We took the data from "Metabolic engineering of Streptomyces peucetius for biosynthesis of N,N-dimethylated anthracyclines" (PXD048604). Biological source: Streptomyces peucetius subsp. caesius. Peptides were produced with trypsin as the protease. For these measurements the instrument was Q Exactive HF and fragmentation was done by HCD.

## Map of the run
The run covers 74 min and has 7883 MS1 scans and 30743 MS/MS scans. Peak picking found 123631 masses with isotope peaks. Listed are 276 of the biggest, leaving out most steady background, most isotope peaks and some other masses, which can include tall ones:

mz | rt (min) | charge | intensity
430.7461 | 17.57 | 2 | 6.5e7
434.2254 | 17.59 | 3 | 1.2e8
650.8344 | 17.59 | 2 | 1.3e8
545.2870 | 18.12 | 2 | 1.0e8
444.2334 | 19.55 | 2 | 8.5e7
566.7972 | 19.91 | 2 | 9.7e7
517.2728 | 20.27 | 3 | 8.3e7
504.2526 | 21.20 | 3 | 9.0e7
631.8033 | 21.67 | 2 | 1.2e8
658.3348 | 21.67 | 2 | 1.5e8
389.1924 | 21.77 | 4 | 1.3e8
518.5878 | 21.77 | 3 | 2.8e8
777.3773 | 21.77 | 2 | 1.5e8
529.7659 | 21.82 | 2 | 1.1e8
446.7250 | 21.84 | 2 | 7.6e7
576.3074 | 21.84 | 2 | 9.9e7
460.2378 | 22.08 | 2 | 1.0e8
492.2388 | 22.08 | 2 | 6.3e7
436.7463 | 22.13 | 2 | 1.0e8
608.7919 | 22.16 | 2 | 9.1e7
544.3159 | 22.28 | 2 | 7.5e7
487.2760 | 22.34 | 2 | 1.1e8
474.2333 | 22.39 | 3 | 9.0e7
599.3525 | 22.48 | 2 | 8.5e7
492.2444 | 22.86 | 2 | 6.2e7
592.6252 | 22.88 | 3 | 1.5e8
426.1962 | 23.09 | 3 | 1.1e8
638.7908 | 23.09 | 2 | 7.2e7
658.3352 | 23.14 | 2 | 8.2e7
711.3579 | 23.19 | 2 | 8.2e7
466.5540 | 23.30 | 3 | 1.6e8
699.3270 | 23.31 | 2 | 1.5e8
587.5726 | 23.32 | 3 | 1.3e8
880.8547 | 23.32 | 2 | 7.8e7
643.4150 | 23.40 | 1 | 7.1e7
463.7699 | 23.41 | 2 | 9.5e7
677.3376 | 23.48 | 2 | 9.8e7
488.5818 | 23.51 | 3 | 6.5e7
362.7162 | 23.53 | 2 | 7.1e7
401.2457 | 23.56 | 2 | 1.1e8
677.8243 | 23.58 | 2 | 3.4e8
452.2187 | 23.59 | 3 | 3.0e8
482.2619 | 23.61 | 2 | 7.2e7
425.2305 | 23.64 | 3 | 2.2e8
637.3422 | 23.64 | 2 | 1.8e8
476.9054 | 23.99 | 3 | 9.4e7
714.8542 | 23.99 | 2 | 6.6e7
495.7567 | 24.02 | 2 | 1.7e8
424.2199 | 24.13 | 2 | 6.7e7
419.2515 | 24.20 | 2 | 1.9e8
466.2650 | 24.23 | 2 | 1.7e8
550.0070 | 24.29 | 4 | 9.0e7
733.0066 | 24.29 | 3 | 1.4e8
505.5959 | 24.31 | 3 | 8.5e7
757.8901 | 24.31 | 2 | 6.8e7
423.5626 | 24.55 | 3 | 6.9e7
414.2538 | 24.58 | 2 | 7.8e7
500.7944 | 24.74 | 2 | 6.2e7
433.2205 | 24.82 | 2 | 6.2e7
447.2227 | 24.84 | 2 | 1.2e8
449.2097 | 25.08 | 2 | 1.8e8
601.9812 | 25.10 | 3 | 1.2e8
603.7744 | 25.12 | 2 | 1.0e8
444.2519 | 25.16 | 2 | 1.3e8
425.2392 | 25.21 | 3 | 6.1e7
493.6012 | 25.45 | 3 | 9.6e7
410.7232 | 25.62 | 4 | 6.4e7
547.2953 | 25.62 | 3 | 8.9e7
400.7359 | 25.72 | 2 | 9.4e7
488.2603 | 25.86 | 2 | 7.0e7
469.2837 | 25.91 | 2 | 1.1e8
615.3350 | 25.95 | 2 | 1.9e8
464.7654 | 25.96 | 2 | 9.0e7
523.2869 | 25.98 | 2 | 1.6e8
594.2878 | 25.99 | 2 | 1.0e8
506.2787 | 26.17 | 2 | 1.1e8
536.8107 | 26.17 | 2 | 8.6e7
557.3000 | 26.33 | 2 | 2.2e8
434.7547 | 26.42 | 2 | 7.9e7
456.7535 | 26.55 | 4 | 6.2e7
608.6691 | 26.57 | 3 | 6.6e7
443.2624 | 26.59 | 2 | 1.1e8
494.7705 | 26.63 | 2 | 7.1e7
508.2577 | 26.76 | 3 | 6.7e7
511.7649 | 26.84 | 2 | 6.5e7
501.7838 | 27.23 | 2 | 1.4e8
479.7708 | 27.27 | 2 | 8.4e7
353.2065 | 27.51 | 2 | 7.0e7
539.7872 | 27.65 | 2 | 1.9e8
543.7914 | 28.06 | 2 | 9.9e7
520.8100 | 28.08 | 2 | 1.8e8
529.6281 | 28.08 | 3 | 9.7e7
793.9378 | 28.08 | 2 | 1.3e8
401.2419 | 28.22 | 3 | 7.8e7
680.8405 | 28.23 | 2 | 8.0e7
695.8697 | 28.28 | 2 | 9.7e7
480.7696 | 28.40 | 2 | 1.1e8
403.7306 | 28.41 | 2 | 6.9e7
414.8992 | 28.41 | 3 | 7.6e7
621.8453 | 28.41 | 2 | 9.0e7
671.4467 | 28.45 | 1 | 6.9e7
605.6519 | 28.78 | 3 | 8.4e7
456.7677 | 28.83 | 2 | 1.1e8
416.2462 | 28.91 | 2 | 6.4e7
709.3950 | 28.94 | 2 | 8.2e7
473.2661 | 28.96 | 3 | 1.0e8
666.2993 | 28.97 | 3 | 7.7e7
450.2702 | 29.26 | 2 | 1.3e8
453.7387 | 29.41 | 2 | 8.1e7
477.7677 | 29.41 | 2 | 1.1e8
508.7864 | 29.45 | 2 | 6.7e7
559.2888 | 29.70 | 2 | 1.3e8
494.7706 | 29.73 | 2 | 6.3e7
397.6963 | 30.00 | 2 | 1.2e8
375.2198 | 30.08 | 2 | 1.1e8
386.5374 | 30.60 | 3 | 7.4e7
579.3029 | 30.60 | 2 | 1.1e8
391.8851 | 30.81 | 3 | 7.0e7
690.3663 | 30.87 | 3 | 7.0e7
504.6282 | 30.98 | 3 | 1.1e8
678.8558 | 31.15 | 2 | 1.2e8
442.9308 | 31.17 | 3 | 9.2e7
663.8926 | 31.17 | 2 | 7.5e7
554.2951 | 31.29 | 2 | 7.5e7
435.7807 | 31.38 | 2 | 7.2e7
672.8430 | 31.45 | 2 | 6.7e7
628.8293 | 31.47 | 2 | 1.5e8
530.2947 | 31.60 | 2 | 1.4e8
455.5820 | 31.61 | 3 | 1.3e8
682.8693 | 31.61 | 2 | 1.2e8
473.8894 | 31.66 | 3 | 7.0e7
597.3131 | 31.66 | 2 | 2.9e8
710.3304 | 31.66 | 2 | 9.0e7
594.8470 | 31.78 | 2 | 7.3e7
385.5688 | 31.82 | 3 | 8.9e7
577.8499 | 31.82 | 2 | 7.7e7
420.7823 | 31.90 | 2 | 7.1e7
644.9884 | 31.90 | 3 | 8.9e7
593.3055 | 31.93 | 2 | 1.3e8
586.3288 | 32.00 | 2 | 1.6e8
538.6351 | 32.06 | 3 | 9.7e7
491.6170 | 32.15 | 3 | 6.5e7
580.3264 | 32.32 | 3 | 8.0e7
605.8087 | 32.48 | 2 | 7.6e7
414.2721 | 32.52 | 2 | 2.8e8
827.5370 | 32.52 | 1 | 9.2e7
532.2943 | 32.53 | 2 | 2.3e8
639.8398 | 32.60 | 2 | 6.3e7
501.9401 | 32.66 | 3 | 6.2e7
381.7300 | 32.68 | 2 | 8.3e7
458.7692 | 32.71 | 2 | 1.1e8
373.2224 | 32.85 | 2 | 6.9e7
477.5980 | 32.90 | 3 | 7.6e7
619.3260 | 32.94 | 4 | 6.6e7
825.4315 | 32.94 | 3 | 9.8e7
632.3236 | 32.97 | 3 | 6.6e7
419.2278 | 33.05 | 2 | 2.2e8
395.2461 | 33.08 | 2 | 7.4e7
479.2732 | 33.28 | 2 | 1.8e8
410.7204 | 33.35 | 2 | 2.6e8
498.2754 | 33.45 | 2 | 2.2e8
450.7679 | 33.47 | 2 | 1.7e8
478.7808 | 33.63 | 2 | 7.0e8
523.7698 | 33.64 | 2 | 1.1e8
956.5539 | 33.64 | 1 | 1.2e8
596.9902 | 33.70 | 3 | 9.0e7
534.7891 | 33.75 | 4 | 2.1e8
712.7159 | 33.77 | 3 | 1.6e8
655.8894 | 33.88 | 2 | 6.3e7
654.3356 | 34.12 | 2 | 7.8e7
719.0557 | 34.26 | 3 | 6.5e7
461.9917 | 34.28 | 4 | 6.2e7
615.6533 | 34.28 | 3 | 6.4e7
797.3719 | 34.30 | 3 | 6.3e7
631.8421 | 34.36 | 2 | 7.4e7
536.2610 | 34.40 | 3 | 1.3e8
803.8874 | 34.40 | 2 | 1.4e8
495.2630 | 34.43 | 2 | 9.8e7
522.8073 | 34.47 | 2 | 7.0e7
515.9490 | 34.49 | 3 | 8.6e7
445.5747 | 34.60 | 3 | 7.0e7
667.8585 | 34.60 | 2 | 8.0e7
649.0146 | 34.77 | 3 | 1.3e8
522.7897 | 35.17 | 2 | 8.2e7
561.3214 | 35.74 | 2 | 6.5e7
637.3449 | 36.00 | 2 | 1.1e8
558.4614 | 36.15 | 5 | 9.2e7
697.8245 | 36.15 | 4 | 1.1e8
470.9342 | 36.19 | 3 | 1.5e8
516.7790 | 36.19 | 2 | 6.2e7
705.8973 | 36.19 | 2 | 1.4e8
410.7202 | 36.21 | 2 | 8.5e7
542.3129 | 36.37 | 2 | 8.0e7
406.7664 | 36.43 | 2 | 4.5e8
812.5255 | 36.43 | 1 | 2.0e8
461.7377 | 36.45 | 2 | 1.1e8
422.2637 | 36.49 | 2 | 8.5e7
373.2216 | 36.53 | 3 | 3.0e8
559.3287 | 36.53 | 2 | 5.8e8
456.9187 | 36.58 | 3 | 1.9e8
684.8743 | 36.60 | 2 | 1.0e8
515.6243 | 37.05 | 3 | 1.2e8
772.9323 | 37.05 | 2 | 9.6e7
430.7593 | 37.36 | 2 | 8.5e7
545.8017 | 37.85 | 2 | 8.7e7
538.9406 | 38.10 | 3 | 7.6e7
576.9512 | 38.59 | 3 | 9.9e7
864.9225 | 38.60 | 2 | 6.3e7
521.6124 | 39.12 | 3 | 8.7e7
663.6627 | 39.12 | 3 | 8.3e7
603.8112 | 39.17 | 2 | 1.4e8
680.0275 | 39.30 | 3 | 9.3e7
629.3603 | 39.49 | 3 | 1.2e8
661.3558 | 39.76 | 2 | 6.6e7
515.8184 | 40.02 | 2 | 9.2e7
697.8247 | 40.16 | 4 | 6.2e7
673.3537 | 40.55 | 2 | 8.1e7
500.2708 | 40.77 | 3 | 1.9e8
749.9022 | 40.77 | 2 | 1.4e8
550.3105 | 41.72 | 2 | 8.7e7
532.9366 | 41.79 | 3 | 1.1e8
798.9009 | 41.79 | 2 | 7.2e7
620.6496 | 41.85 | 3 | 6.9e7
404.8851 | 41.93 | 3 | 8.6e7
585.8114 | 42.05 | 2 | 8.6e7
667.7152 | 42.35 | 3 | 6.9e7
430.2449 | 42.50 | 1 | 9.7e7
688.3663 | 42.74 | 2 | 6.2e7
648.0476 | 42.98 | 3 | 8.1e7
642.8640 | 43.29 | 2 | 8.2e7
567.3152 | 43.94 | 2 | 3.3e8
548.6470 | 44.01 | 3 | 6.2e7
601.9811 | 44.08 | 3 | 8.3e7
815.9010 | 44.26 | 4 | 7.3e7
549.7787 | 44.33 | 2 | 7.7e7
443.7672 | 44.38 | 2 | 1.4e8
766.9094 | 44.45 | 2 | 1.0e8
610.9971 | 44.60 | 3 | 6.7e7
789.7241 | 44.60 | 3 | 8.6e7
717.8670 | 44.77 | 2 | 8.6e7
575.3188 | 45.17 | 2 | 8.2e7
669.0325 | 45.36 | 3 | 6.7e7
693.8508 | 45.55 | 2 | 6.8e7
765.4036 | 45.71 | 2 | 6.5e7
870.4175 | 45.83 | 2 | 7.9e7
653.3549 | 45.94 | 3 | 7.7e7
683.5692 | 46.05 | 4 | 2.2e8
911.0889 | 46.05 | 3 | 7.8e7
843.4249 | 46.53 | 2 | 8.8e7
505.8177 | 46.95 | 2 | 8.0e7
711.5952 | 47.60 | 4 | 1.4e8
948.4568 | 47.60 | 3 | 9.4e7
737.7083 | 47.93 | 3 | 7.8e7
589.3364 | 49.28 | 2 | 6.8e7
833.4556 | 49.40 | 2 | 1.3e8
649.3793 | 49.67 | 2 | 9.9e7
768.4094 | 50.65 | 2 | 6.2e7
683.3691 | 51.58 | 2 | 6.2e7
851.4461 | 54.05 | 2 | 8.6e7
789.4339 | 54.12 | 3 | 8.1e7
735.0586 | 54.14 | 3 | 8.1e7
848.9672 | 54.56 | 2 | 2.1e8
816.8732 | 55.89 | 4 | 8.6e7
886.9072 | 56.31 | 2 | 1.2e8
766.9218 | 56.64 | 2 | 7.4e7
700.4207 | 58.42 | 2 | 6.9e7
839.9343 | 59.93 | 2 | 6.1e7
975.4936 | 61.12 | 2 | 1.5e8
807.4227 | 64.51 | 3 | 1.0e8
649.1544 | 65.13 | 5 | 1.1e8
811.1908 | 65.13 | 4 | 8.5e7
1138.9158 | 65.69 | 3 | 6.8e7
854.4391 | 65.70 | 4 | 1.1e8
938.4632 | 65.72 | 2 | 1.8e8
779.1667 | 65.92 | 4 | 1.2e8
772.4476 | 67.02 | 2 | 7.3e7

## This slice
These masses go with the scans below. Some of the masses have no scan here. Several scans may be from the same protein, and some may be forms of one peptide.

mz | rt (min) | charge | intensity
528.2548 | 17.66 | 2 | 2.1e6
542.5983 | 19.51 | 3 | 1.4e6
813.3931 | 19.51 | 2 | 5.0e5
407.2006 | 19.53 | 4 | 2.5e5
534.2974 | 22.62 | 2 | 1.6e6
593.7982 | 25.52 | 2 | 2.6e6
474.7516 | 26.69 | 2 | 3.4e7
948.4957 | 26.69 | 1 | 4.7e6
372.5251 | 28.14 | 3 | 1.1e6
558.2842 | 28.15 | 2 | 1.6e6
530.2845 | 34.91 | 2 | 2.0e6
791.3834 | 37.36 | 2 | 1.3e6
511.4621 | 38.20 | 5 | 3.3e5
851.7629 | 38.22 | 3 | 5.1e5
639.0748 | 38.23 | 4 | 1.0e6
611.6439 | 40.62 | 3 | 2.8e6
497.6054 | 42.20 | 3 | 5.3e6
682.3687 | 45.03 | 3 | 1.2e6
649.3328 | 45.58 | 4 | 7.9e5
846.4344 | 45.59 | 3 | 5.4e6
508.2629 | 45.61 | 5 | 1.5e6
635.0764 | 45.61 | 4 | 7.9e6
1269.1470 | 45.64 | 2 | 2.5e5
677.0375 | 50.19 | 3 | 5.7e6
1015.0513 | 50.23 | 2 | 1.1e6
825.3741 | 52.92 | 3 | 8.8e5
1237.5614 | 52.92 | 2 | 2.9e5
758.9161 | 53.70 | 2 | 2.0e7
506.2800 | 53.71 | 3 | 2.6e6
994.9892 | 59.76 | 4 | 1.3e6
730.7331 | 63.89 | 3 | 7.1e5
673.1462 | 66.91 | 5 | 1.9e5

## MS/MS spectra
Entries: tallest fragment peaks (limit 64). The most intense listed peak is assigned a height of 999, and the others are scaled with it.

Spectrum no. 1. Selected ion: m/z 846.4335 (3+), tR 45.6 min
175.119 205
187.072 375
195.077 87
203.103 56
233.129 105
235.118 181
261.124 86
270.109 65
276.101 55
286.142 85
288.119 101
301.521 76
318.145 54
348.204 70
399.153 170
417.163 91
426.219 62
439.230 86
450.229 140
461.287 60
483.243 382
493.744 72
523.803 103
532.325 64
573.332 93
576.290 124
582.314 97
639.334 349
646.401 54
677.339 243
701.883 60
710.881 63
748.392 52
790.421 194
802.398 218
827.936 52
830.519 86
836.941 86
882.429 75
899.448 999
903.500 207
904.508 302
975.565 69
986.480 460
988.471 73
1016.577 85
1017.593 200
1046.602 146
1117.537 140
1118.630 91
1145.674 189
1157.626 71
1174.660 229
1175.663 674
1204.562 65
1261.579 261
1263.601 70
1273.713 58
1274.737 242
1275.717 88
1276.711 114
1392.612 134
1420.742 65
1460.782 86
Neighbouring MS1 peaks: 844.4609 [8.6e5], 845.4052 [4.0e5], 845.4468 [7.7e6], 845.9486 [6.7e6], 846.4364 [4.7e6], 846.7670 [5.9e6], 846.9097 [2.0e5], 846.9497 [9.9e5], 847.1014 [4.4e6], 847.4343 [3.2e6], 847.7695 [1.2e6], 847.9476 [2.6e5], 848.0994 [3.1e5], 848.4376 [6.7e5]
Likeliest peptide: ALKPHLLGSEVMGSMSPYGVGGGHR
Match probability: 99%
Alternatives: none
Marked peaks: 175.119 y1, 233.129 PY-CO internal, 235.118 PH internal, 261.124 PY internal, 276.101 MGS internal, 318.145 PYG internal, 348.204 PHL internal, 426.219 y4, 450.229 y9^2+, 461.287 PHLL internal, 483.243 y5, 493.744 y10^2+, 523.803 b10^2+, 573.332 b11^2+, 582.314 y6, 639.334 y7, 701.883 b14-H2O^2+, 710.881 b14^2+, 802.398 y8, 830.519 b8, 882.429 y9-NH3, 899.448 y9, 986.480 y10, 1046.602 b10, 1117.537 y11, 1145.674 b11, 1204.562 y12, 1261.579 y13, 1276.711 b12, 1392.612 y14
Another precursor seems to contribute: ETGEVGTLLITHYTR (2+), giving 288.119 b3, 417.163 b4, 439.230 y3, 576.290 y4, 677.339 y5, 790.421 y6, 903.500 y7, 1174.660 y10

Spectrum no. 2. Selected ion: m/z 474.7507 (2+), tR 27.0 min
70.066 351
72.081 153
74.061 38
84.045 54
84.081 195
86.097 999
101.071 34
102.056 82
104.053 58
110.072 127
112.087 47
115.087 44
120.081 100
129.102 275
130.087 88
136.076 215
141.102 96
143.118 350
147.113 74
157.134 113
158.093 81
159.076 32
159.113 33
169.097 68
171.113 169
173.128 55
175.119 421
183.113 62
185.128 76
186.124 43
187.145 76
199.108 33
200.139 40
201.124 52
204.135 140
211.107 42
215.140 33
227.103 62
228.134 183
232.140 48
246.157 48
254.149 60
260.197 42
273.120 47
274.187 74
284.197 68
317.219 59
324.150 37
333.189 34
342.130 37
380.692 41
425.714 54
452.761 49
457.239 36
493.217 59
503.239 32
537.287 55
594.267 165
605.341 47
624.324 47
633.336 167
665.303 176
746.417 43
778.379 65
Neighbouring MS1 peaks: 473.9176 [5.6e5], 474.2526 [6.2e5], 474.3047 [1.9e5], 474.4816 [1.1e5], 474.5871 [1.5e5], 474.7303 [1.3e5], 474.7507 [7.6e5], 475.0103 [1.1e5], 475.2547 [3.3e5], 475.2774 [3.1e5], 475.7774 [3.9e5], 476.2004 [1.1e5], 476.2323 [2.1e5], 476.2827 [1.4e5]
Likeliest peptide: GILATC[Carbamidomethyl]SAR
Match probability: 99%
Alternatives: none
Marked peaks: 74.061 imm(T), 86.097 imm(L/I), 112.087 imm(R-NH3), 143.118 a2, 157.134 LA-CO internal, 158.093 y1-NH3, 159.076 SA internal, 171.113 b2, 175.119 y1, 185.128 LA internal, 246.157 y2, 284.197 b3, 324.150 y6-H2O^2+, 333.189 y3, 380.692 y7-H2O^2+, 493.217 y4, 594.267 y5, 665.303 y6

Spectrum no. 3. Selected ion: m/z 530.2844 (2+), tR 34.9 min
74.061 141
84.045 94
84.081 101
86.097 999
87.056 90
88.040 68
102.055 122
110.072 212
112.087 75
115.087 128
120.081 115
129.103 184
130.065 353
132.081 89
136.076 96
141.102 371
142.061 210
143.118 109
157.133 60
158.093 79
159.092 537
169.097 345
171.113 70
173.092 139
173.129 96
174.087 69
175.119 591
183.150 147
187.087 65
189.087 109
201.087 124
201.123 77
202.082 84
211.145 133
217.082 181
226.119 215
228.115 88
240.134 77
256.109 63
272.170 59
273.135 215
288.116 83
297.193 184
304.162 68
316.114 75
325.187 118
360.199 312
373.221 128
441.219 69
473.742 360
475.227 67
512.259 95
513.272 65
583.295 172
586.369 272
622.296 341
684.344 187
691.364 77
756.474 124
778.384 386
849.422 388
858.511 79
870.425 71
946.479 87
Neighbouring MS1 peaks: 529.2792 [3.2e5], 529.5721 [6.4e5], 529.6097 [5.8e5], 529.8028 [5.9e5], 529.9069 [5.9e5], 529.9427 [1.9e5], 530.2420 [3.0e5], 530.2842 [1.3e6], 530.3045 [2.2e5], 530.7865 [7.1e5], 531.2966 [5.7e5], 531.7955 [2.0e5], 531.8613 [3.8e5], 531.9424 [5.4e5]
Likeliest peptide: IPAGVFDGQR
Match probability: 99%
Alternatives: none
Marked peaks: 84.045 imm(Q-NH3), 86.097 imm(L/I), 88.040 imm(D), 112.087 imm(R-NH3), 120.081 imm(F), 158.093 y1-NH3, 175.119 y1, 183.150 a2, 211.145 b2, 226.119 PAG internal, 325.187 PAGV internal, 360.199 y3, 473.742 y9^2+, 475.227 y4, 622.296 y5, 778.384 y7, 849.422 y8, 946.479 y9

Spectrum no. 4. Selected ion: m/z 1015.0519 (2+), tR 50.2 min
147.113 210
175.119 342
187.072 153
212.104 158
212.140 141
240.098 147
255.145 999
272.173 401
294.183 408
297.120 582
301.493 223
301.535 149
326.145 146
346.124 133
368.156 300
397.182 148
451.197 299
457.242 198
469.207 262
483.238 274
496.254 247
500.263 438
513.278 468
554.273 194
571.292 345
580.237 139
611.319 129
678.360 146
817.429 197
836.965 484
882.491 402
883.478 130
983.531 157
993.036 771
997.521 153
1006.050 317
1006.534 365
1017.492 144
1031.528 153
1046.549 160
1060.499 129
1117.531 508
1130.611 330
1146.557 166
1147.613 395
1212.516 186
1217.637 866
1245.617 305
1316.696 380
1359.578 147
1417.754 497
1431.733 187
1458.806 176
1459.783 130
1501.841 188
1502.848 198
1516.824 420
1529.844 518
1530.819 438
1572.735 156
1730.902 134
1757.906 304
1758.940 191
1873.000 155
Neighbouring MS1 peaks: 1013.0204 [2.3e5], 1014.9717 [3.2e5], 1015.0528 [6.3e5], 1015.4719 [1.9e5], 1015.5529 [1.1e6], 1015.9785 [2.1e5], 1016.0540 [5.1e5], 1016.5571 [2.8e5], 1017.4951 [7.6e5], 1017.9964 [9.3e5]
Likeliest peptide: VAGERVTVSFTPTLAPMPR
Match probability: 99%
Alternatives: none
Marked peaks: 175.119 y1, 187.072 GE internal, 255.145 y2-NH3, 272.173 y2, 483.238 y4-NH3, 496.254 b5-NH3, 500.263 y4, 513.278 b5, 554.273 y5-NH3, 571.292 y5, 611.319 PTLAPM internal, 836.965 y15^2+, 882.491 y8, 983.531 y9, 1006.050 precursor-H2O^2+, 1006.534 precursor-NH3^2+, 1046.549 b10, 1130.611 y10, 1147.613 b11, 1217.637 y11, 1316.696 y12, 1417.754 y13, 1458.806 b14, 1501.841 a15, 1502.848 a15 isotope, 1516.824 y14, 1529.844 b15, 1757.906 b17

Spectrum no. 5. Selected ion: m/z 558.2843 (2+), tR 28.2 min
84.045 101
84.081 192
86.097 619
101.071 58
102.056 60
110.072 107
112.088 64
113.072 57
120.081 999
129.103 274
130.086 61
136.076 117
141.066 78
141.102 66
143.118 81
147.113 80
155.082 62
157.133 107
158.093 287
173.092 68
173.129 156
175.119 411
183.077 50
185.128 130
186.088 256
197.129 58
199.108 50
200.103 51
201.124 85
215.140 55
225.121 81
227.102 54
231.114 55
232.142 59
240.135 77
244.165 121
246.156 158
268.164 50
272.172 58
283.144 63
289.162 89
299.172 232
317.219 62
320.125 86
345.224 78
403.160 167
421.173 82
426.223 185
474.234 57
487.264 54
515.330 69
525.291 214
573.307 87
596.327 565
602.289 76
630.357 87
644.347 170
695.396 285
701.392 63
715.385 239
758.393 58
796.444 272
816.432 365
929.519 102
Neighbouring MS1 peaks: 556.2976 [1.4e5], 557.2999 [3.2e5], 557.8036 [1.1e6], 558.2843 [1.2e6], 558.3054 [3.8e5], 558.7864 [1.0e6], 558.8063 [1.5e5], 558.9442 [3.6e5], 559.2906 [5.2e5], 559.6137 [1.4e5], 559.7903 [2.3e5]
Likeliest peptide: N[Deamidated]GFTVAVHNR
Match probability: 98%
Alternatives: none
Marked peaks: 110.072 imm(H), 112.088 imm(R-NH3), 120.081 imm(F), 158.093 y1-NH3, 173.129 TV-CO internal, 175.119 y1, 201.124 TV internal, 289.162 y2, 320.125 b3, 403.160 b4-H2O, 421.173 b4, 426.223 y3, 525.291 y4, 596.327 y5, 695.396 y6, 796.444 y7

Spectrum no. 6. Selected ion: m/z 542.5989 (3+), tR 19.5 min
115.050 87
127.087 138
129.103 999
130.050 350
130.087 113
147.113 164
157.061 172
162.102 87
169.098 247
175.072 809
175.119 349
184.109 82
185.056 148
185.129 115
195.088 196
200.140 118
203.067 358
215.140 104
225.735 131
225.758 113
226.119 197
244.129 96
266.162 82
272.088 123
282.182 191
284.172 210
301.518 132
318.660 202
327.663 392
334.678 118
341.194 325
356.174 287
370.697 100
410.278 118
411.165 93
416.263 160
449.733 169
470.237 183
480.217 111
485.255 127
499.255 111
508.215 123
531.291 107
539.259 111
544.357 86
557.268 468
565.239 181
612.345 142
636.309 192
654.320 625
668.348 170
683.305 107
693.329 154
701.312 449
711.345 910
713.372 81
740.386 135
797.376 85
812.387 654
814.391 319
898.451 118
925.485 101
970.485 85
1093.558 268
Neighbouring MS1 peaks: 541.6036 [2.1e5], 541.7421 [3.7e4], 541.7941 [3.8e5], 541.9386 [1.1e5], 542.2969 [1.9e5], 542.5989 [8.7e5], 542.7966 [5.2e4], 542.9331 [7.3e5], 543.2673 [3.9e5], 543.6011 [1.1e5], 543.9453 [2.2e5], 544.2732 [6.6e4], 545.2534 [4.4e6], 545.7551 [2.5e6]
Likeliest peptide: DSSDKPALTGPSEGHK
Match probability: 99%
Alternatives: none
Marked peaks: 129.103 y1-H2O, 130.087 y1-NH3, 147.113 y1, 169.098 PA internal, 175.072 a2, 185.056 b2-H2O, 185.129 AL internal, 195.088 GH internal, 203.067 b2, 215.140 LT internal, 244.129 DK internal, 266.162 y2-H2O, 272.088 b3-H2O, 282.182 PAL internal, 284.172 y2, 318.660 y6-H2O^2+, 327.663 y6^2+, 341.194 y3, 356.174 y7^2+, 410.278 KPAL internal, 411.165 SEGH internal, 470.237 y4, 508.215 PSEGH internal, 539.259 y5-H2O, 557.268 y5, 636.309 y6-H2O, 654.320 y6, 683.305 b7-H2O, 693.329 y7-H2O, 701.312 b7, 711.345 y7, 797.376 b8-NH3, 812.387 y8, 814.391 b8, 925.485 y9, 1093.558 y11

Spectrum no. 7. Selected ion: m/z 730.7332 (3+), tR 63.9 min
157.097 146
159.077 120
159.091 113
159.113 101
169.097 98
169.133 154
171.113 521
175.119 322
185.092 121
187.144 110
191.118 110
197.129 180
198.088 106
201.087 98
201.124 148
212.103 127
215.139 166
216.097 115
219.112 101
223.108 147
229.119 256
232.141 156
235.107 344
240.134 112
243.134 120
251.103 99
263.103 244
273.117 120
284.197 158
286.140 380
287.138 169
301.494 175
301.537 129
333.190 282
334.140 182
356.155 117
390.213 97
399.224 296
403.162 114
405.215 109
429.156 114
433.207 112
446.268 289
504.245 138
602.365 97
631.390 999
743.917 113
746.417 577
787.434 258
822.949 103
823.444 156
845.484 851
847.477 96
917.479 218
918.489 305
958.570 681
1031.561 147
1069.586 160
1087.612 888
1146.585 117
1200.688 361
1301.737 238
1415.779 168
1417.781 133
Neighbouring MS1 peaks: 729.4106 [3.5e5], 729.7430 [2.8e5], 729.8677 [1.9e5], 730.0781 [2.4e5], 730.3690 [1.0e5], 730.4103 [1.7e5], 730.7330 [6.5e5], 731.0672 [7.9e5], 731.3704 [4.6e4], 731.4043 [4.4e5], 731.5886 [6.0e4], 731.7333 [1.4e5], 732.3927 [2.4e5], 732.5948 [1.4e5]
Likeliest peptide: LGLDFASANTLEIVDGKLTGR
Match probability: 99%
Alternatives: none
Marked peaks: 159.077 AS internal, 171.113 b2, 175.119 y1, 187.144 TL-CO internal, 191.118 FA-CO internal, 197.129 TL-H2O internal, 198.088 NT-H2O internal, 201.124 LD-CO internal, 215.139 TL internal, 216.097 NT internal, 219.112 FA internal, 229.119 LD internal, 232.141 y2, 235.107 DF-CO internal, 243.134 LE internal, 263.103 DF internal, 284.197 b3, 286.140 GLD internal, 287.138 ANT internal, 333.190 y3, 334.140 DFA internal, 399.224 b4, 433.207 GLDF internal, 446.268 y4, 631.390 y6, 743.917 y14^2+, 746.417 y7, 787.434 y15^2+, 822.949 y16^2+, 823.444 y16^2+ isotope, 845.484 y8, 958.570 y9, 1087.612 y10, 1200.688 y11, 1301.737 y12, 1415.779 y13

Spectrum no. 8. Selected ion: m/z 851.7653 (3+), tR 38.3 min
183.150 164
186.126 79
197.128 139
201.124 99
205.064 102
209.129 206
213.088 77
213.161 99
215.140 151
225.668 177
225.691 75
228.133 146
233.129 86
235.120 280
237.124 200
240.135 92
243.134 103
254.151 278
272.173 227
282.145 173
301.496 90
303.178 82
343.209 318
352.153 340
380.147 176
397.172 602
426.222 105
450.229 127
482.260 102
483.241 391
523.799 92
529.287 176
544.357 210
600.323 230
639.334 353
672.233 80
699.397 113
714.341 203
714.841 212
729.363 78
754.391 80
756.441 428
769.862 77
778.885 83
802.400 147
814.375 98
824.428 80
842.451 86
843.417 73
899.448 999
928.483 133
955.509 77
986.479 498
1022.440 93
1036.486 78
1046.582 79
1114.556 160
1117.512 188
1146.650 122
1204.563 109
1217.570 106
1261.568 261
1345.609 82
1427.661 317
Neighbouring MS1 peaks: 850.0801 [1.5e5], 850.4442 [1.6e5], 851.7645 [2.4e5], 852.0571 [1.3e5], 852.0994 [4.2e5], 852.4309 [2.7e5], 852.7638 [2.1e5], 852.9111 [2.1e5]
Compared with scan 1, this peptide measures about 16.00 Da heavier. Recurring here: scan 1's y5, y7, y8, y9, y9^2+, y10, y12 and y13.
Likeliest peptide: ALKPHLLGSEVM[Oxidation]GSMSPYGVGGGHR
Match probability: 90%
Alternatives: none
Marked peaks: 197.128 b4-NH3^2+, 426.222 y4, 450.229 y9^2+, 483.241 y5, 523.799 b10^2+, 639.334 y7, 802.400 y8, 899.448 y9, 986.479 y10, 1046.582 b10, 1117.512 y11, 1204.563 y12, 1261.568 y13

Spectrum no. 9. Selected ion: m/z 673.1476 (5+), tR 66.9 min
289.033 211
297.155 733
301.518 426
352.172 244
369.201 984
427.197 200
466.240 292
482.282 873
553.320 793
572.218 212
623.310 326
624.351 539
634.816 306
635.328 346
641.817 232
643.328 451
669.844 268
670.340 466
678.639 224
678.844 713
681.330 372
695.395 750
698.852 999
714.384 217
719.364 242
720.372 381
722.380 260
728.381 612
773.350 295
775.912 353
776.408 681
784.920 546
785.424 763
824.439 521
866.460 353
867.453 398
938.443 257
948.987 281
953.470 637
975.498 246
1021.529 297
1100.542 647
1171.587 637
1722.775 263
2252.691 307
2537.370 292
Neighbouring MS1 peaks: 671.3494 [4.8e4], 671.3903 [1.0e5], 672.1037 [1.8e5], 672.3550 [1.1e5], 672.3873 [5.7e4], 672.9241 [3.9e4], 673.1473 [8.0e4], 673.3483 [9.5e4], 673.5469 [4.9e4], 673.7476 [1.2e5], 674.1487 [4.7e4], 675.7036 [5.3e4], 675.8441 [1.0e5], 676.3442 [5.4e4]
Likeliest peptide: QMWHLLEPLHAVLYYAPQAFEEAAALGHR
Match probability: 99%
Alternatives: none
Marked peaks: 297.155 APQ internal, 352.172 y3-NH3, 369.201 y3, 466.240 y13^3+, 482.282 y4, 553.320 y5, 624.351 y6, 634.816 b10-NH3^2+, 641.817 y12-NH3^2+, 643.328 b10^2+, 669.844 b11-H2O^2+, 670.340 b11-NH3^2+, 678.844 b11^2+, 695.395 y7, 698.852 y13^2+, 719.364 b12-H2O^2+, 728.381 b12^2+, 775.912 b13-H2O^2+, 776.408 y21^3+, 784.920 b13^2+, 785.424 b13^2+ isotope, 824.439 y8, 866.460 b14^2+, 938.443 b7, 953.470 y9, 1100.542 y10, 1171.587 y11

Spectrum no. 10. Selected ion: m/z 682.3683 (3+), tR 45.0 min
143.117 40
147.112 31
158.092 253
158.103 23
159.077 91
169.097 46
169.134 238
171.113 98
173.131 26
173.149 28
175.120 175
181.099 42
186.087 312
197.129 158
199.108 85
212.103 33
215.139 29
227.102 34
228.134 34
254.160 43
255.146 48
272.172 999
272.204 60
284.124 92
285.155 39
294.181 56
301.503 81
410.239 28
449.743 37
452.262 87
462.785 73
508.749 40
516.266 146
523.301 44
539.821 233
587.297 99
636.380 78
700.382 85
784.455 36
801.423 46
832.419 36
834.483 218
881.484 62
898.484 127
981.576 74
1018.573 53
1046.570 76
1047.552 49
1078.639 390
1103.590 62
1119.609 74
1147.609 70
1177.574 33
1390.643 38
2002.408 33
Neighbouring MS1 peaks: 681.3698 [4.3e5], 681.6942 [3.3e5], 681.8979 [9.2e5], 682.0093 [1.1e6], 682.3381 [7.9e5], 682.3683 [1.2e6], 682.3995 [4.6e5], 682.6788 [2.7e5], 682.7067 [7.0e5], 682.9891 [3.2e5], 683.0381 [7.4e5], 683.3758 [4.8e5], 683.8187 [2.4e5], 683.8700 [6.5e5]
Against scan 4, the neutral mass is about 15.99 Da heavier. The peaks in common include that scan's b10, b11, y1 and y2. Shifted by that mass: that scan's y4 to 516.266, y5 to 587.297, y8 to 898.484.
Likeliest peptide: VAGERVTVSFTPTLAPM[Oxidation]PR
Match probability: 99%
Alternatives: none
Marked peaks: 143.117 a2, 158.092 y1-NH3, 169.097 AP internal, 171.113 b2, 175.120 y1, 181.099 TP-H2O internal, 197.129 TL-H2O internal, 199.108 TP internal, 215.139 TL internal, 228.134 b3, 254.160 y2-H2O, 255.146 y2-NH3, 272.172 y2, 449.743 y8^2+, 452.262 y4-CH4SO, 516.266 y4, 523.301 y5-CH4SO, 587.297 y5, 636.380 y6-CH4SO, 700.382 y6, 801.423 y7, 834.483 y8-CH4SO, 881.484 b9-H2O, 898.484 y8, 1018.573 a10, 1046.570 b10, 1119.609 a11, 1147.609 b11

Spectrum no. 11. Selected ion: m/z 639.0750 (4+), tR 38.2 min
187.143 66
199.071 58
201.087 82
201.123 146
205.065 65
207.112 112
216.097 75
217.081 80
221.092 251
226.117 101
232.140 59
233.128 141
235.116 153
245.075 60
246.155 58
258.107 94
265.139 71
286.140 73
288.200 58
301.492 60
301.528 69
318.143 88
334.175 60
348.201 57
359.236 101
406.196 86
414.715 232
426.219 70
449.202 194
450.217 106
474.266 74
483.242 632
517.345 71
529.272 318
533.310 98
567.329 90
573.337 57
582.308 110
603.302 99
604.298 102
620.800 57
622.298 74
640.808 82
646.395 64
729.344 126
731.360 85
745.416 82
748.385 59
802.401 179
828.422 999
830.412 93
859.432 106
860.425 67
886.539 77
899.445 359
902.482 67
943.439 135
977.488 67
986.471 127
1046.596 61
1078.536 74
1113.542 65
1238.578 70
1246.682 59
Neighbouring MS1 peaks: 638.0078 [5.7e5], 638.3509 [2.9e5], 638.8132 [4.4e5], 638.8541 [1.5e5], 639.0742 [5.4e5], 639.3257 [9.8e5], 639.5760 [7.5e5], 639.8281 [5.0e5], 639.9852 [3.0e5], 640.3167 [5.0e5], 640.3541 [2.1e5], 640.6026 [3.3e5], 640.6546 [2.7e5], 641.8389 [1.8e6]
The same neutral mass as scan 8, in a different charge state and at about the same time. Recurring here: scan 8's b10, y4, y5, y9 and y10.
Likeliest peptide: ALKPHLLGSEVM[Oxidation]GSMSPYGVGGGHR
Match probability: 55%
Alternatives: ALKPHLLGSEVMGSM[Oxidation]SPYGVGGGHR (35%)
The fragments leave the site open.
Marked peaks under the best match: 318.143 PYG internal, 348.201 PHL internal, 426.219 y4, 483.242 y5, 573.337 b11^2+, 582.308 y6, 622.298 y7-NH3, 899.445 y9, 986.471 y10, 1046.596 b10

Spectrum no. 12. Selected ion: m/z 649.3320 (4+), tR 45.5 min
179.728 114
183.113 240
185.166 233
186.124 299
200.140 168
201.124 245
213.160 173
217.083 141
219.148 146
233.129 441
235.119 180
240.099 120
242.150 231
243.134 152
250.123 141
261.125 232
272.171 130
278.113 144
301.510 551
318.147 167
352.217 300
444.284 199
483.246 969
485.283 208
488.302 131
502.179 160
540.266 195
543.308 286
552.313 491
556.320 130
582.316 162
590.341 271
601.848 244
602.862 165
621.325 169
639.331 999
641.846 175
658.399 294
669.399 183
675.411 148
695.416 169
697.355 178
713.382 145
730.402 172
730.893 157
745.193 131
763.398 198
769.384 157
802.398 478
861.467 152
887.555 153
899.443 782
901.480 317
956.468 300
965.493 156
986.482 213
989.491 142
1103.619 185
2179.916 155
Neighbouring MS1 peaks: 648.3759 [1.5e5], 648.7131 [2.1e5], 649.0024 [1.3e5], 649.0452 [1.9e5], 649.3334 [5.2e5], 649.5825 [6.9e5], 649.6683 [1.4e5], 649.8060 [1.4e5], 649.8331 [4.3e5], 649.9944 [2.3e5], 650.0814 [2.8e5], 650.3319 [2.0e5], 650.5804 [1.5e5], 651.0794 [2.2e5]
Likeliest peptide: [Carbamidomethyl]-ALKPHLLGSEVMGSMSPYGVGGGHR
Match probability: 25%
Alternatives: ALK[Carbamidomethyl]PHLLGSEVMGSMSPYGVGGGHR (5%)
The fragments leave the site open.
Marked peaks under the best match: 242.150 b2, 318.147 PYG internal, 444.284 b8^2+, 483.246 y5, 543.308 b10-H2O^2+, 552.313 b10^2+, 582.316 y6, 601.848 b11^2+, 639.331 y7, 730.893 b14-NH3^2+, 802.398 y8, 887.555 b8, 899.443 y9, 986.482 y10, 1103.619 b10

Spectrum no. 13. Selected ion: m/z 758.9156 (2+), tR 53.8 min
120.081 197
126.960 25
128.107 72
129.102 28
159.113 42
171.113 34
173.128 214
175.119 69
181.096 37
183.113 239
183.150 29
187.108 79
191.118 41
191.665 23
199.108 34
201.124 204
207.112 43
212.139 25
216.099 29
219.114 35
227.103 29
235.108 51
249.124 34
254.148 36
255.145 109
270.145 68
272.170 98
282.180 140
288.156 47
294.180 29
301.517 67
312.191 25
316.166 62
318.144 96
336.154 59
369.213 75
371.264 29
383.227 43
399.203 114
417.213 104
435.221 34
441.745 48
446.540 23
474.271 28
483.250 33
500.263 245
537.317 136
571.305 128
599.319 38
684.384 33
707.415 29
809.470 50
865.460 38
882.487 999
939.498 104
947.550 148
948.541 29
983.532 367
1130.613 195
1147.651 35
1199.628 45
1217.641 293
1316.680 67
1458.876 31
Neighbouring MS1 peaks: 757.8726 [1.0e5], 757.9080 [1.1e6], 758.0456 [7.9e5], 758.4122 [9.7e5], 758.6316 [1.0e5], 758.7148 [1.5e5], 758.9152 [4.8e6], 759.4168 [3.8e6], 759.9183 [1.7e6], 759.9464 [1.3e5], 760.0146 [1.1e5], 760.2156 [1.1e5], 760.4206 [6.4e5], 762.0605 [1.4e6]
Relative to scan 4, this peptide measures about 512.27 Da lighter. The peaks in common include scan 4's y2, y4, y5, y8, y9, y10, y11 and y12.
Likeliest peptide: VTVSFTPTLAPMPR
Match probability: 99%
Alternatives: none
Marked peaks: 120.081 imm(F), 159.113 VS-CO internal, 171.113 TP-CO internal, 173.128 a2, 175.119 y1, 181.096 TP-H2O internal, 183.113 b2-H2O, 187.108 VS internal, 199.108 TP internal, 201.124 b2, 207.112 SF-CO internal, 235.108 SF internal, 249.124 FT internal, 255.145 y2-NH3, 270.145 TVS-H2O internal, 272.170 y2, 282.180 b3-H2O, 288.156 TVS internal, 294.180 PTL-H2O internal, 312.191 PTL internal, 318.144 SFT-H2O internal, 336.154 SFT internal, 369.213 b4-H2O, 383.227 PTLA internal, 435.221 TVSF internal, 441.745 y8^2+, 500.263 y4, 571.305 y5, 684.384 y6, 865.460 y8-NH3, 882.487 y8, 983.532 y9, 1130.613 y10, 1199.628 y11-H2O, 1217.641 y11, 1316.680 y12

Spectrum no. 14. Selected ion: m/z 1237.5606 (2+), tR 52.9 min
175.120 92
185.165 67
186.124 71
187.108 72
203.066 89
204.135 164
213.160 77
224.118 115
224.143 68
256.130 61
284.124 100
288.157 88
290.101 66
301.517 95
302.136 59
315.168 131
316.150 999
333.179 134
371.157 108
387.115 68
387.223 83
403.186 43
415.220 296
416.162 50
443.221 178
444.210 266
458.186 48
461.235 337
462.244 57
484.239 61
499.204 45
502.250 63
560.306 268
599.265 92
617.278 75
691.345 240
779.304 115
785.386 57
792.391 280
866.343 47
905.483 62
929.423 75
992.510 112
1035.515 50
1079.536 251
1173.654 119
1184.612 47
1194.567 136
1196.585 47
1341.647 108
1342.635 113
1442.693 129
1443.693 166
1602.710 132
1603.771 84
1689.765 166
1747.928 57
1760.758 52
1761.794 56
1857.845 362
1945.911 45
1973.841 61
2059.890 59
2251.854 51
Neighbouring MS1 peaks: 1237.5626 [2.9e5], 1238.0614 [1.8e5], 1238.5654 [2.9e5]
Likeliest peptide: SDIVSDPASC[Carbamidomethyl]TFDSSLTMVQEGK
Match probability: 99%
Alternatives: none
Marked peaks: 185.165 IV-CO internal, 186.124 y2-H2O, 187.108 y2-NH3, 203.066 b2, 204.135 y2, 213.160 IV internal, 256.130 PAS internal, 284.124 DPA internal, 288.157 a3, 290.101 DSS internal, 302.136 VSD internal, 315.168 y3-H2O, 316.150 b3, 333.179 y3, 371.157 SDPA internal, 387.223 a4, 403.186 DSSL internal, 415.220 b4, 416.162 PASC[Carbamidomethyl] internal, 443.221 y4-H2O, 444.210 y4-NH3, 461.235 y4, 484.239 b5-H2O, 502.250 b5, 560.306 y5, 599.265 b6-H2O, 617.278 b6, 691.345 y6, 792.391 y7, 905.483 y8, 929.423 y17^2+, 992.510 y9, 1079.536 y10, 1194.567 y11, 1341.647 y12, 1442.693 y13, 1443.693 y13 isotope, 1602.710 y14, 1689.765 y15, 1760.758 y16, 1857.845 y17, 2059.890 y19

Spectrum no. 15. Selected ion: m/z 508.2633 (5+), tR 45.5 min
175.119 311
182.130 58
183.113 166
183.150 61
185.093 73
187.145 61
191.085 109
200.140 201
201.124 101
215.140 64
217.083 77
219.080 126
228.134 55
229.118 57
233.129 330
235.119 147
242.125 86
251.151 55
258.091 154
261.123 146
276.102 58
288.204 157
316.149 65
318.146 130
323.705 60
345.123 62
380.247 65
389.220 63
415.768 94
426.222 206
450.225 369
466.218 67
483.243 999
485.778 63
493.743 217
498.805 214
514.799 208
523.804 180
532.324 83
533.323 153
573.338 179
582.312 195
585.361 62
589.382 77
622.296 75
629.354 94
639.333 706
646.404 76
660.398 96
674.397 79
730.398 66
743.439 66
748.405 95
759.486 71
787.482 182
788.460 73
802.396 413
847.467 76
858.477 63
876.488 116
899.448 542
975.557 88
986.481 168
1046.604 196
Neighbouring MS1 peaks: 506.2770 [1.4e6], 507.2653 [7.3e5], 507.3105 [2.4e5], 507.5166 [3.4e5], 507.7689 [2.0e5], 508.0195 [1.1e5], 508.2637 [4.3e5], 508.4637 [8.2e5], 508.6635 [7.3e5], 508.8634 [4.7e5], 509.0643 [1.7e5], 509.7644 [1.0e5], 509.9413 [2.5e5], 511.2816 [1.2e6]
The same neutral mass as scan 1, at another charge and at about the same time. Shared peaks include that scan's y5, y6, y7, y8, y9, y9^2+, y10 and y10^2+.
Likeliest peptide: ALKPHLLGSEVMGSMSPYGVGGGHR
Match probability: 98%
Alternatives: none
Marked peaks: 175.119 y1, 185.093 SP internal, 191.085 SM-CO internal, 201.124 EV-CO internal, 217.083 SE internal, 219.080 SM internal, 229.118 EV internal, 233.129 PY-CO internal, 235.119 PH internal, 242.125 y5^2+, 251.151 HL internal, 258.091 MGS-H2O internal, 261.123 PY internal, 276.102 MGS internal, 316.149 SEV internal, 318.146 PYG internal, 415.768 b8^2+, 426.222 y4, 450.225 y9^2+, 466.218 y5-NH3, 483.243 y5, 493.743 y10^2+, 514.799 b10-H2O^2+, 523.804 b10^2+, 573.338 b11^2+, 582.312 y6, 639.333 y7, 802.396 y8, 899.448 y9, 986.481 y10, 1046.604 b10

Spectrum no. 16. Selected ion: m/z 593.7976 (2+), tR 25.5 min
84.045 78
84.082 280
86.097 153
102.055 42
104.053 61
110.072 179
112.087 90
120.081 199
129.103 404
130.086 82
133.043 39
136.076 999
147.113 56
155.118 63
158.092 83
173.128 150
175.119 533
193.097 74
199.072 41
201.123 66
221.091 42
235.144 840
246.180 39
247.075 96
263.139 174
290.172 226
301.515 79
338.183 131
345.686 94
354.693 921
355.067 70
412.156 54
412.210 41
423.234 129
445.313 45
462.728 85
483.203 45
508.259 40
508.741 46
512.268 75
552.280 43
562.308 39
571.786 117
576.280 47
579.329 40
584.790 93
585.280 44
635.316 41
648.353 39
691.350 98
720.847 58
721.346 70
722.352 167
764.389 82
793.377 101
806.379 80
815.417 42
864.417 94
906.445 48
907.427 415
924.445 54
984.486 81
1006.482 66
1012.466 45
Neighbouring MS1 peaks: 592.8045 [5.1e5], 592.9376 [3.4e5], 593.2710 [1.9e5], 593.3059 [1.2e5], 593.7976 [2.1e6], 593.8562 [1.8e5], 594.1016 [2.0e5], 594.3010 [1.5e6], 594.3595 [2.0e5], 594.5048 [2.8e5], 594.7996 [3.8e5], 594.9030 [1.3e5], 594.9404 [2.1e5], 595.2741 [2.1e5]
Likeliest peptide: no confident match

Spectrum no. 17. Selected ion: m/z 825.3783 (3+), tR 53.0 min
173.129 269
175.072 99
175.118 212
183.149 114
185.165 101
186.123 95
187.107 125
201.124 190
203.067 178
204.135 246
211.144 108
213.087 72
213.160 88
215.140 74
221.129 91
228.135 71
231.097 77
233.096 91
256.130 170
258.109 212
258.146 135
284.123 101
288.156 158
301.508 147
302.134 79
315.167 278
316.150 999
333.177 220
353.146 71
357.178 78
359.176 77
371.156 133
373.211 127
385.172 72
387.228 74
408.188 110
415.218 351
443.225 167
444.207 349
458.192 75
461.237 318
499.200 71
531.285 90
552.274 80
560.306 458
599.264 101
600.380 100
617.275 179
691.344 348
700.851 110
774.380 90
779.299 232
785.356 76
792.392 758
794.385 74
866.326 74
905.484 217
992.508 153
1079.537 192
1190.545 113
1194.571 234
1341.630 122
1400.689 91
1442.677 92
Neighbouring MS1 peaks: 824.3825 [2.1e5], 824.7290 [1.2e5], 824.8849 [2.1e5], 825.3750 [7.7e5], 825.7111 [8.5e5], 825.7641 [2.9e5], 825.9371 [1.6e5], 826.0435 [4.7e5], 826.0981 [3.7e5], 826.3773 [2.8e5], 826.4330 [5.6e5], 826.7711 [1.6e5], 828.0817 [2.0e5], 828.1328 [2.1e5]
Same neutral mass as scan 14, at another charge and at about the same time. Shared peaks include that scan's y6, y7, y8, y9, y10, y11, y12 and y13.
Likeliest peptide: SDIVSDPASC[Carbamidomethyl]TFDSSLTMVQEGK
Match probability: 99%
Alternatives: none
Marked peaks: 173.129 SL-CO internal, 175.072 a2, 185.165 IV-CO internal, 186.123 y2-H2O, 187.107 y2-NH3, 201.124 SL internal, 203.067 b2, 204.135 y2, 213.087 DP internal, 213.160 IV internal, 215.140 LT internal, 228.135 VQ internal, 233.096 TM internal, 256.130 PAS internal, 258.109 QE internal, 284.123 DPA internal, 288.156 a3, 302.134 VSD internal, 315.167 y3-H2O, 316.150 b3, 333.177 y3, 357.178 VQE internal, 359.176 MVQ internal, 371.156 SDPA internal, 415.218 b4, 443.225 y4-H2O, 444.207 y4-NH3, 461.237 y4, 560.306 y5, 599.264 b6-H2O, 617.275 b6, 691.344 y6, 774.380 y7-H2O, 785.356 b8, 792.392 y7, 905.484 y8, 992.508 y9, 1079.537 y10, 1194.571 y11, 1341.630 y12, 1442.677 y13

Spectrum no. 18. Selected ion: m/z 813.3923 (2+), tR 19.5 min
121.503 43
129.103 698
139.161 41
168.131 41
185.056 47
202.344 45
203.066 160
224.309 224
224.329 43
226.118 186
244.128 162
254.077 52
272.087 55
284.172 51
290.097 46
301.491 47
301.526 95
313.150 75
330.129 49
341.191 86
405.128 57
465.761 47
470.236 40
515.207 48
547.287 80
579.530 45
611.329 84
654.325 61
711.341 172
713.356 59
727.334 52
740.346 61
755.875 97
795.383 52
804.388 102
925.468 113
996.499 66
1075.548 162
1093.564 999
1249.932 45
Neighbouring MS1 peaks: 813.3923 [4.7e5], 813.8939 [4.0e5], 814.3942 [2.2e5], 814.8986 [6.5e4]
The same neutral mass as scan 6, at another charge and at about the same time. The peaks in common include that scan's b2, y2, y3, y4, y6, y7, y9 and y11.
Likeliest peptide: DSSDKPALTGPSEGHK
Match probability: 99%
Alternatives: none
Marked peaks: 129.103 y1-H2O, 185.056 b2-H2O, 203.066 b2, 244.128 DK internal, 272.087 b3-H2O, 284.172 y2, 290.097 b3, 341.191 y3, 405.128 b4, 470.236 y4, 515.207 b5-H2O, 547.287 y11^2+, 611.329 y12^2+, 654.325 y6, 711.341 y7, 740.346 b15^2+, 755.875 y15^2+, 804.388 precursor-H2O^2+, 925.468 y9, 996.499 y10, 1075.548 y11-H2O, 1093.564 y11

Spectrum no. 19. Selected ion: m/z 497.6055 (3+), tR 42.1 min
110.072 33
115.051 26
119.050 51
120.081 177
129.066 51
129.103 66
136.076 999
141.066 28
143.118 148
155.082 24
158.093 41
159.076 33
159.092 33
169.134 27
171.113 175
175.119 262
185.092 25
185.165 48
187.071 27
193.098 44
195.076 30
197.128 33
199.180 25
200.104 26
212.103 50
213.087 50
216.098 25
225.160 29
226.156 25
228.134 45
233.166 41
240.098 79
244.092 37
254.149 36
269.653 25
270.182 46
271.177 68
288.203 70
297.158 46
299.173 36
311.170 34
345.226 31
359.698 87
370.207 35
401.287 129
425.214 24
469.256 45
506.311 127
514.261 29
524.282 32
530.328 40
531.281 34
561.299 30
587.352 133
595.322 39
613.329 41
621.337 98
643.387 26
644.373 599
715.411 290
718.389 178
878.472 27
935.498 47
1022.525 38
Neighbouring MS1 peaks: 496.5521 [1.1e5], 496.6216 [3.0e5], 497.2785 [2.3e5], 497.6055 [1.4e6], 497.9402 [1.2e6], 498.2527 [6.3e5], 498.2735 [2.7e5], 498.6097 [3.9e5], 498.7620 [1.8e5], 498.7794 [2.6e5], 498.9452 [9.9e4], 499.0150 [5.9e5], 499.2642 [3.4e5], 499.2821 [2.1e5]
Likeliest peptide: VAVAGASGYAGGELLR
Match probability: 85%
Alternatives: VAVAGASGYAGGEILR (15%)
Mass alone cannot separate the I and L versions.
Marked peaks under the best match: 115.051 GG internal, 129.066 AG internal, 136.076 imm(Y), 141.066 AS-H2O internal, 143.118 a2, 158.093 y1-NH3, 159.076 AS internal, 171.113 b2, 175.119 y1, 187.071 GE internal, 200.104 AGA internal, 216.098 GAS internal, 228.134 VAG internal, 244.092 GGE internal, 270.182 b3, 271.177 y2-NH3, 288.203 y2, 299.173 AVAG internal, 401.287 y3, 530.328 y4, 587.352 y5, 595.322 b8-H2O, 613.329 b8, 644.373 y6, 715.411 y7, 878.472 y8, 935.498 y9, 1022.525 y10

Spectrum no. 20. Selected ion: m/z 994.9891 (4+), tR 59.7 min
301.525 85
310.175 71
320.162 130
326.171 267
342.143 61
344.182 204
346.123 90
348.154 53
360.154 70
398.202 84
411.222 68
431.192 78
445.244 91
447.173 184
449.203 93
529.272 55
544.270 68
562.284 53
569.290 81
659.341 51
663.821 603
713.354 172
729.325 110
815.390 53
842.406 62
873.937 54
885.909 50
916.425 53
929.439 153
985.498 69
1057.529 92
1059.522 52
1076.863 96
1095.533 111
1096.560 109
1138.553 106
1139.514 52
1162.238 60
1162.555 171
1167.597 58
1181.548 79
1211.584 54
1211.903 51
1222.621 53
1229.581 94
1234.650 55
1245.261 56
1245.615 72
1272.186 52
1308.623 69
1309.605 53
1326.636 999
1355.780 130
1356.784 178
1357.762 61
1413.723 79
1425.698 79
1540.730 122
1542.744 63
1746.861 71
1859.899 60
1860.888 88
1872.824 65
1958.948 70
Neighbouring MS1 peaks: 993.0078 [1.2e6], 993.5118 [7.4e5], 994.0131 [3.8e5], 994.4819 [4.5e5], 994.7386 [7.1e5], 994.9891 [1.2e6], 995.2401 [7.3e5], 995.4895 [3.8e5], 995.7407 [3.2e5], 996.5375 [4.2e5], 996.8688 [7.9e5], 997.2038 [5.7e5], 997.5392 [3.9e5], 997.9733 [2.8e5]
Likeliest peptide: LETFAEGPVELVRGDEFTITTEDVPGDKSIC[Carbamidomethyl]GTTYK via the M+2 peak
Match probability: 90%
Alternatives: none
Marked peaks: 310.175 y2, 320.162 TFA internal, 326.171 b3-H2O, 344.182 b3, 346.123 TED internal, 348.154 FAE internal, 398.202 PGDK internal, 411.222 y3, 447.173 TTED internal, 449.203 ETFA internal, 529.272 y9^2+, 544.270 b5-H2O, 562.284 b5, 569.290 y5, 663.821 y12^2+, 713.354 y13^2+, 729.325 y6, 842.406 y7, 885.909 y16^2+, 929.439 y8, 1057.529 y9, 1095.533 y30^3+, 1138.553 y31^3+, 1162.238 y32^3+, 1181.548 y21^2+, 1211.584 y11-H2O, 1229.581 y11, 1308.623 y12-H2O, 1309.605 y12-NH3, 1326.636 y12, 1425.698 y13, 1540.730 y14

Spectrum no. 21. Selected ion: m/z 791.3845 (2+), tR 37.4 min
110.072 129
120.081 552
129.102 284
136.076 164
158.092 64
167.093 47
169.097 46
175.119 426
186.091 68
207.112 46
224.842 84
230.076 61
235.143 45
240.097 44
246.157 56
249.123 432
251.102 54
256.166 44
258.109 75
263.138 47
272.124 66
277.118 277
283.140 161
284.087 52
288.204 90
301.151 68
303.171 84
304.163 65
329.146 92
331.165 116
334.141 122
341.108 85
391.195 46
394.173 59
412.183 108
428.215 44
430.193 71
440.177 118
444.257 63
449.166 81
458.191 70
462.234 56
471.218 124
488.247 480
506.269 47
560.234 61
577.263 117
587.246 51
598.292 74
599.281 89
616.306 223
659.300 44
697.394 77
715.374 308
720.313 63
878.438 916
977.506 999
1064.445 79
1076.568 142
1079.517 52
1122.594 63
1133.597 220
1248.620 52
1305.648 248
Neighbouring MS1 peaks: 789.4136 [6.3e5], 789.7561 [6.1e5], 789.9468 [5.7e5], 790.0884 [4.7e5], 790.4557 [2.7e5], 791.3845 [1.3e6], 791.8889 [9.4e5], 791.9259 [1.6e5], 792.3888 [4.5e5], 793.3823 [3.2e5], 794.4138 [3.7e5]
Likeliest peptide: FEGDGVVYVQPSER
Match probability: 99%
Alternatives: none
Marked peaks: 120.081 imm(F), 136.076 imm(Y), 158.092 y1-NH3, 175.119 y1, 230.076 GDG internal, 235.143 VY-CO internal, 249.123 a2, 256.166 GVV internal, 263.138 VY internal, 272.124 DGV internal, 277.118 b2, 304.163 y2, 329.146 GDGV internal, 334.141 b3, 391.195 y3, 449.166 b4, 471.218 y4-NH3, 488.247 y4, 587.246 b6-H2O, 598.292 y5-H2O, 599.281 y5-NH3, 616.306 y5, 715.374 y6, 878.438 y7, 977.506 y8, 1076.568 y9, 1133.597 y10, 1248.620 y11, 1305.648 y12

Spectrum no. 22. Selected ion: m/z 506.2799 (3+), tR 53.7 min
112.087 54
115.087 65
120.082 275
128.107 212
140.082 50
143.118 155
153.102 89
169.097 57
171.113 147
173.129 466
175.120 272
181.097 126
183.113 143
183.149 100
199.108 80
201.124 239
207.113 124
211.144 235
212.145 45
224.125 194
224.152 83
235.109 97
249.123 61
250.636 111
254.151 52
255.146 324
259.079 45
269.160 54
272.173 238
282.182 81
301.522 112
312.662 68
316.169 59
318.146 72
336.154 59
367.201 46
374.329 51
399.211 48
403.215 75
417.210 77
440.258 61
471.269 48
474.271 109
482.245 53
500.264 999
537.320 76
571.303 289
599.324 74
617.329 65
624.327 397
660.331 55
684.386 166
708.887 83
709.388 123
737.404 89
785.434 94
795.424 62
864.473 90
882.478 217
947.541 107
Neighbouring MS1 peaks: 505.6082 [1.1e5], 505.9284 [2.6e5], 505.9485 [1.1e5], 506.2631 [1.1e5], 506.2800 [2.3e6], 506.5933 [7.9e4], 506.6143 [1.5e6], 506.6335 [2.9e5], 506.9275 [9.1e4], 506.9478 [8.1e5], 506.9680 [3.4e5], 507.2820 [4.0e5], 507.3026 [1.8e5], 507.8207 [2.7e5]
The same neutral mass as scan 13, at another charge and at about the same time. Shared peaks include that scan's b2, y1, y2, y4, y5, y6 and y8.
Likeliest peptide: VTVSFTPTLAPMPR
Match probability: 99%
Alternatives: none
Marked peaks: 112.087 imm(R-NH3), 120.082 imm(F), 169.097 AP internal, 171.113 TP-CO internal, 173.129 a2, 175.120 y1, 181.097 TP-H2O internal, 183.113 b2-H2O, 199.108 TP internal, 201.124 b2, 207.113 SF-CO internal, 235.109 SF internal, 249.123 FT internal, 250.636 y4^2+, 255.146 y2-NH3, 272.173 y2, 282.182 b3-H2O, 318.146 SFT-H2O internal, 336.154 SFT internal, 403.215 y3, 500.264 y4, 571.303 y5, 617.329 b6-H2O, 684.386 y6, 709.388 y13^2+, 785.434 y7, 864.473 y8-H2O, 882.478 y8

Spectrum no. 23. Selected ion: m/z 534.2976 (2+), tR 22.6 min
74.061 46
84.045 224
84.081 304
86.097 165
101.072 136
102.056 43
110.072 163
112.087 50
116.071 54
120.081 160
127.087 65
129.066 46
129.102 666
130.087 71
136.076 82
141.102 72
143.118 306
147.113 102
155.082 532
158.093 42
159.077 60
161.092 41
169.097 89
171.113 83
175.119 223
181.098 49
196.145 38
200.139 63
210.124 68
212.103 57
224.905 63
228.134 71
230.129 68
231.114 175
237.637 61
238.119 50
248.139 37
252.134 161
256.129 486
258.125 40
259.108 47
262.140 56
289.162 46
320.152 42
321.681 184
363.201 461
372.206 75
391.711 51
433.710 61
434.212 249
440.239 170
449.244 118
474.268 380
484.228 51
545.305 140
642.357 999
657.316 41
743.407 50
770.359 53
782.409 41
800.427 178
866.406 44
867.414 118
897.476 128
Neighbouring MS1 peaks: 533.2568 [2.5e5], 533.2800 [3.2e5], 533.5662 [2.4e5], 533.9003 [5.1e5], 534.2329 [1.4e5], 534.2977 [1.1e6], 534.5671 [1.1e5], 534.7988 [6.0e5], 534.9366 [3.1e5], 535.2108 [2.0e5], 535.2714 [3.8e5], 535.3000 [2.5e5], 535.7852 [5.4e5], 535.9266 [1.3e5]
Likeliest peptide: AVPGTPAPTTR
Match probability: 99%
Alternatives: none
Marked peaks: 74.061 imm(T), 112.087 imm(R-NH3), 143.118 a2, 158.093 y1-NH3, 171.113 b2, 175.119 y1, 238.119 PGT-H2O internal, 256.129 PGT internal, 321.681 y6^2+, 363.201 y7-H2O^2+, 372.206 y7^2+, 391.711 y8-H2O^2+, 440.239 y9-H2O^2+, 449.244 y9^2+, 474.268 y4, 545.305 y5, 642.357 y6, 743.407 y7, 782.409 y8-H2O, 800.427 y8, 897.476 y9

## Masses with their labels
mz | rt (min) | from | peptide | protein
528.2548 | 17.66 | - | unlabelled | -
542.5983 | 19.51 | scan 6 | DSSDKPALTGPSEGHK | -
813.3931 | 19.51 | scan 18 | DSSDKPALTGPSEGHK | -
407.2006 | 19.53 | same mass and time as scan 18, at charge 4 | DSSDKPALTGPSEGHK | -
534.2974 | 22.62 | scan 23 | AVPGTPAPTTR | -
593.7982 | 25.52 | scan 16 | unlabelled | -
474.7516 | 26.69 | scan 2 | GILATC[Carbamidomethyl]SAR | a variant or close relative of argC
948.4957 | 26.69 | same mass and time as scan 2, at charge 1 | GILATC[Carbamidomethyl]SAR | a variant or close relative of argC
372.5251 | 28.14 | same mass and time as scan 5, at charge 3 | N[Deamidated]GFTVAVHNR | -
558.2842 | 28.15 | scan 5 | N[Deamidated]GFTVAVHNR | -
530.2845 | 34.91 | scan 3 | IPAGVFDGQR | -
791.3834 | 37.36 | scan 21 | FEGDGVVYVQPSER | -
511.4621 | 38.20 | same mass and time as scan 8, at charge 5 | ALKPHLLGSEVM[Oxidation]GSMSPYGVGGGHR | argC
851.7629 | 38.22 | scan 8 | ALKPHLLGSEVM[Oxidation]GSMSPYGVGGGHR | argC
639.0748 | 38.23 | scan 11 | ALKPHLLGSEVM[Oxidation]GSMSPYGVGGGHR (site uncertain) | argC
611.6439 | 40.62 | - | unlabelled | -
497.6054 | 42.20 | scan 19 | VAVAGASGYAGGELLR | argC
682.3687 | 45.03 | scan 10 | VAGERVTVSFTPTLAPM[Oxidation]PR | argC
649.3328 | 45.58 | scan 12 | [Carbamidomethyl]-ALKPHLLGSEVMGSMSPYGVGGGHR (only a guess) | argC, if the peptide is right
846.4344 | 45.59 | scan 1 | ALKPHLLGSEVMGSMSPYGVGGGHR | argC
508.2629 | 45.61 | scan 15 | ALKPHLLGSEVMGSMSPYGVGGGHR | argC
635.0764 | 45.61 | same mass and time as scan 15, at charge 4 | ALKPHLLGSEVMGSMSPYGVGGGHR | argC
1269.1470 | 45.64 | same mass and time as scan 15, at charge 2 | ALKPHLLGSEVMGSMSPYGVGGGHR | argC
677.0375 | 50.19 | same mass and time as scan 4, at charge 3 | VAGERVTVSFTPTLAPMPR | argC
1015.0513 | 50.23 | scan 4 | VAGERVTVSFTPTLAPMPR | argC
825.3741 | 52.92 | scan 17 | SDIVSDPASC[Carbamidomethyl]TFDSSLTMVQEGK | -
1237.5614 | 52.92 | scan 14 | SDIVSDPASC[Carbamidomethyl]TFDSSLTMVQEGK | -
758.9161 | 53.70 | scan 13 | VTVSFTPTLAPMPR | argC
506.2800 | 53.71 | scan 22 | VTVSFTPTLAPMPR | argC
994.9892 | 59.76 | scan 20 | LETFAEGPVELVRGDEFTITTEDVPGDKSIC[Carbamidomethyl]GTTYK via the M+2 peak | -
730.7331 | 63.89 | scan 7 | LGLDFASANTLEIVDGKLTGR | -
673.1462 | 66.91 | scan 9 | QMWHLLEPLHAVLYYAPQAFEEAAALGHR | -

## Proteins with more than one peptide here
- Scans 1, 2, 4, 8, 10, 11, 13, 15, 19 and 22: 5 peptides of N-acetyl-gamma-glutamyl-phosphate reductase (argC, A0ABY6I2N1) or of its close relatives. Scan 12 may belong here too.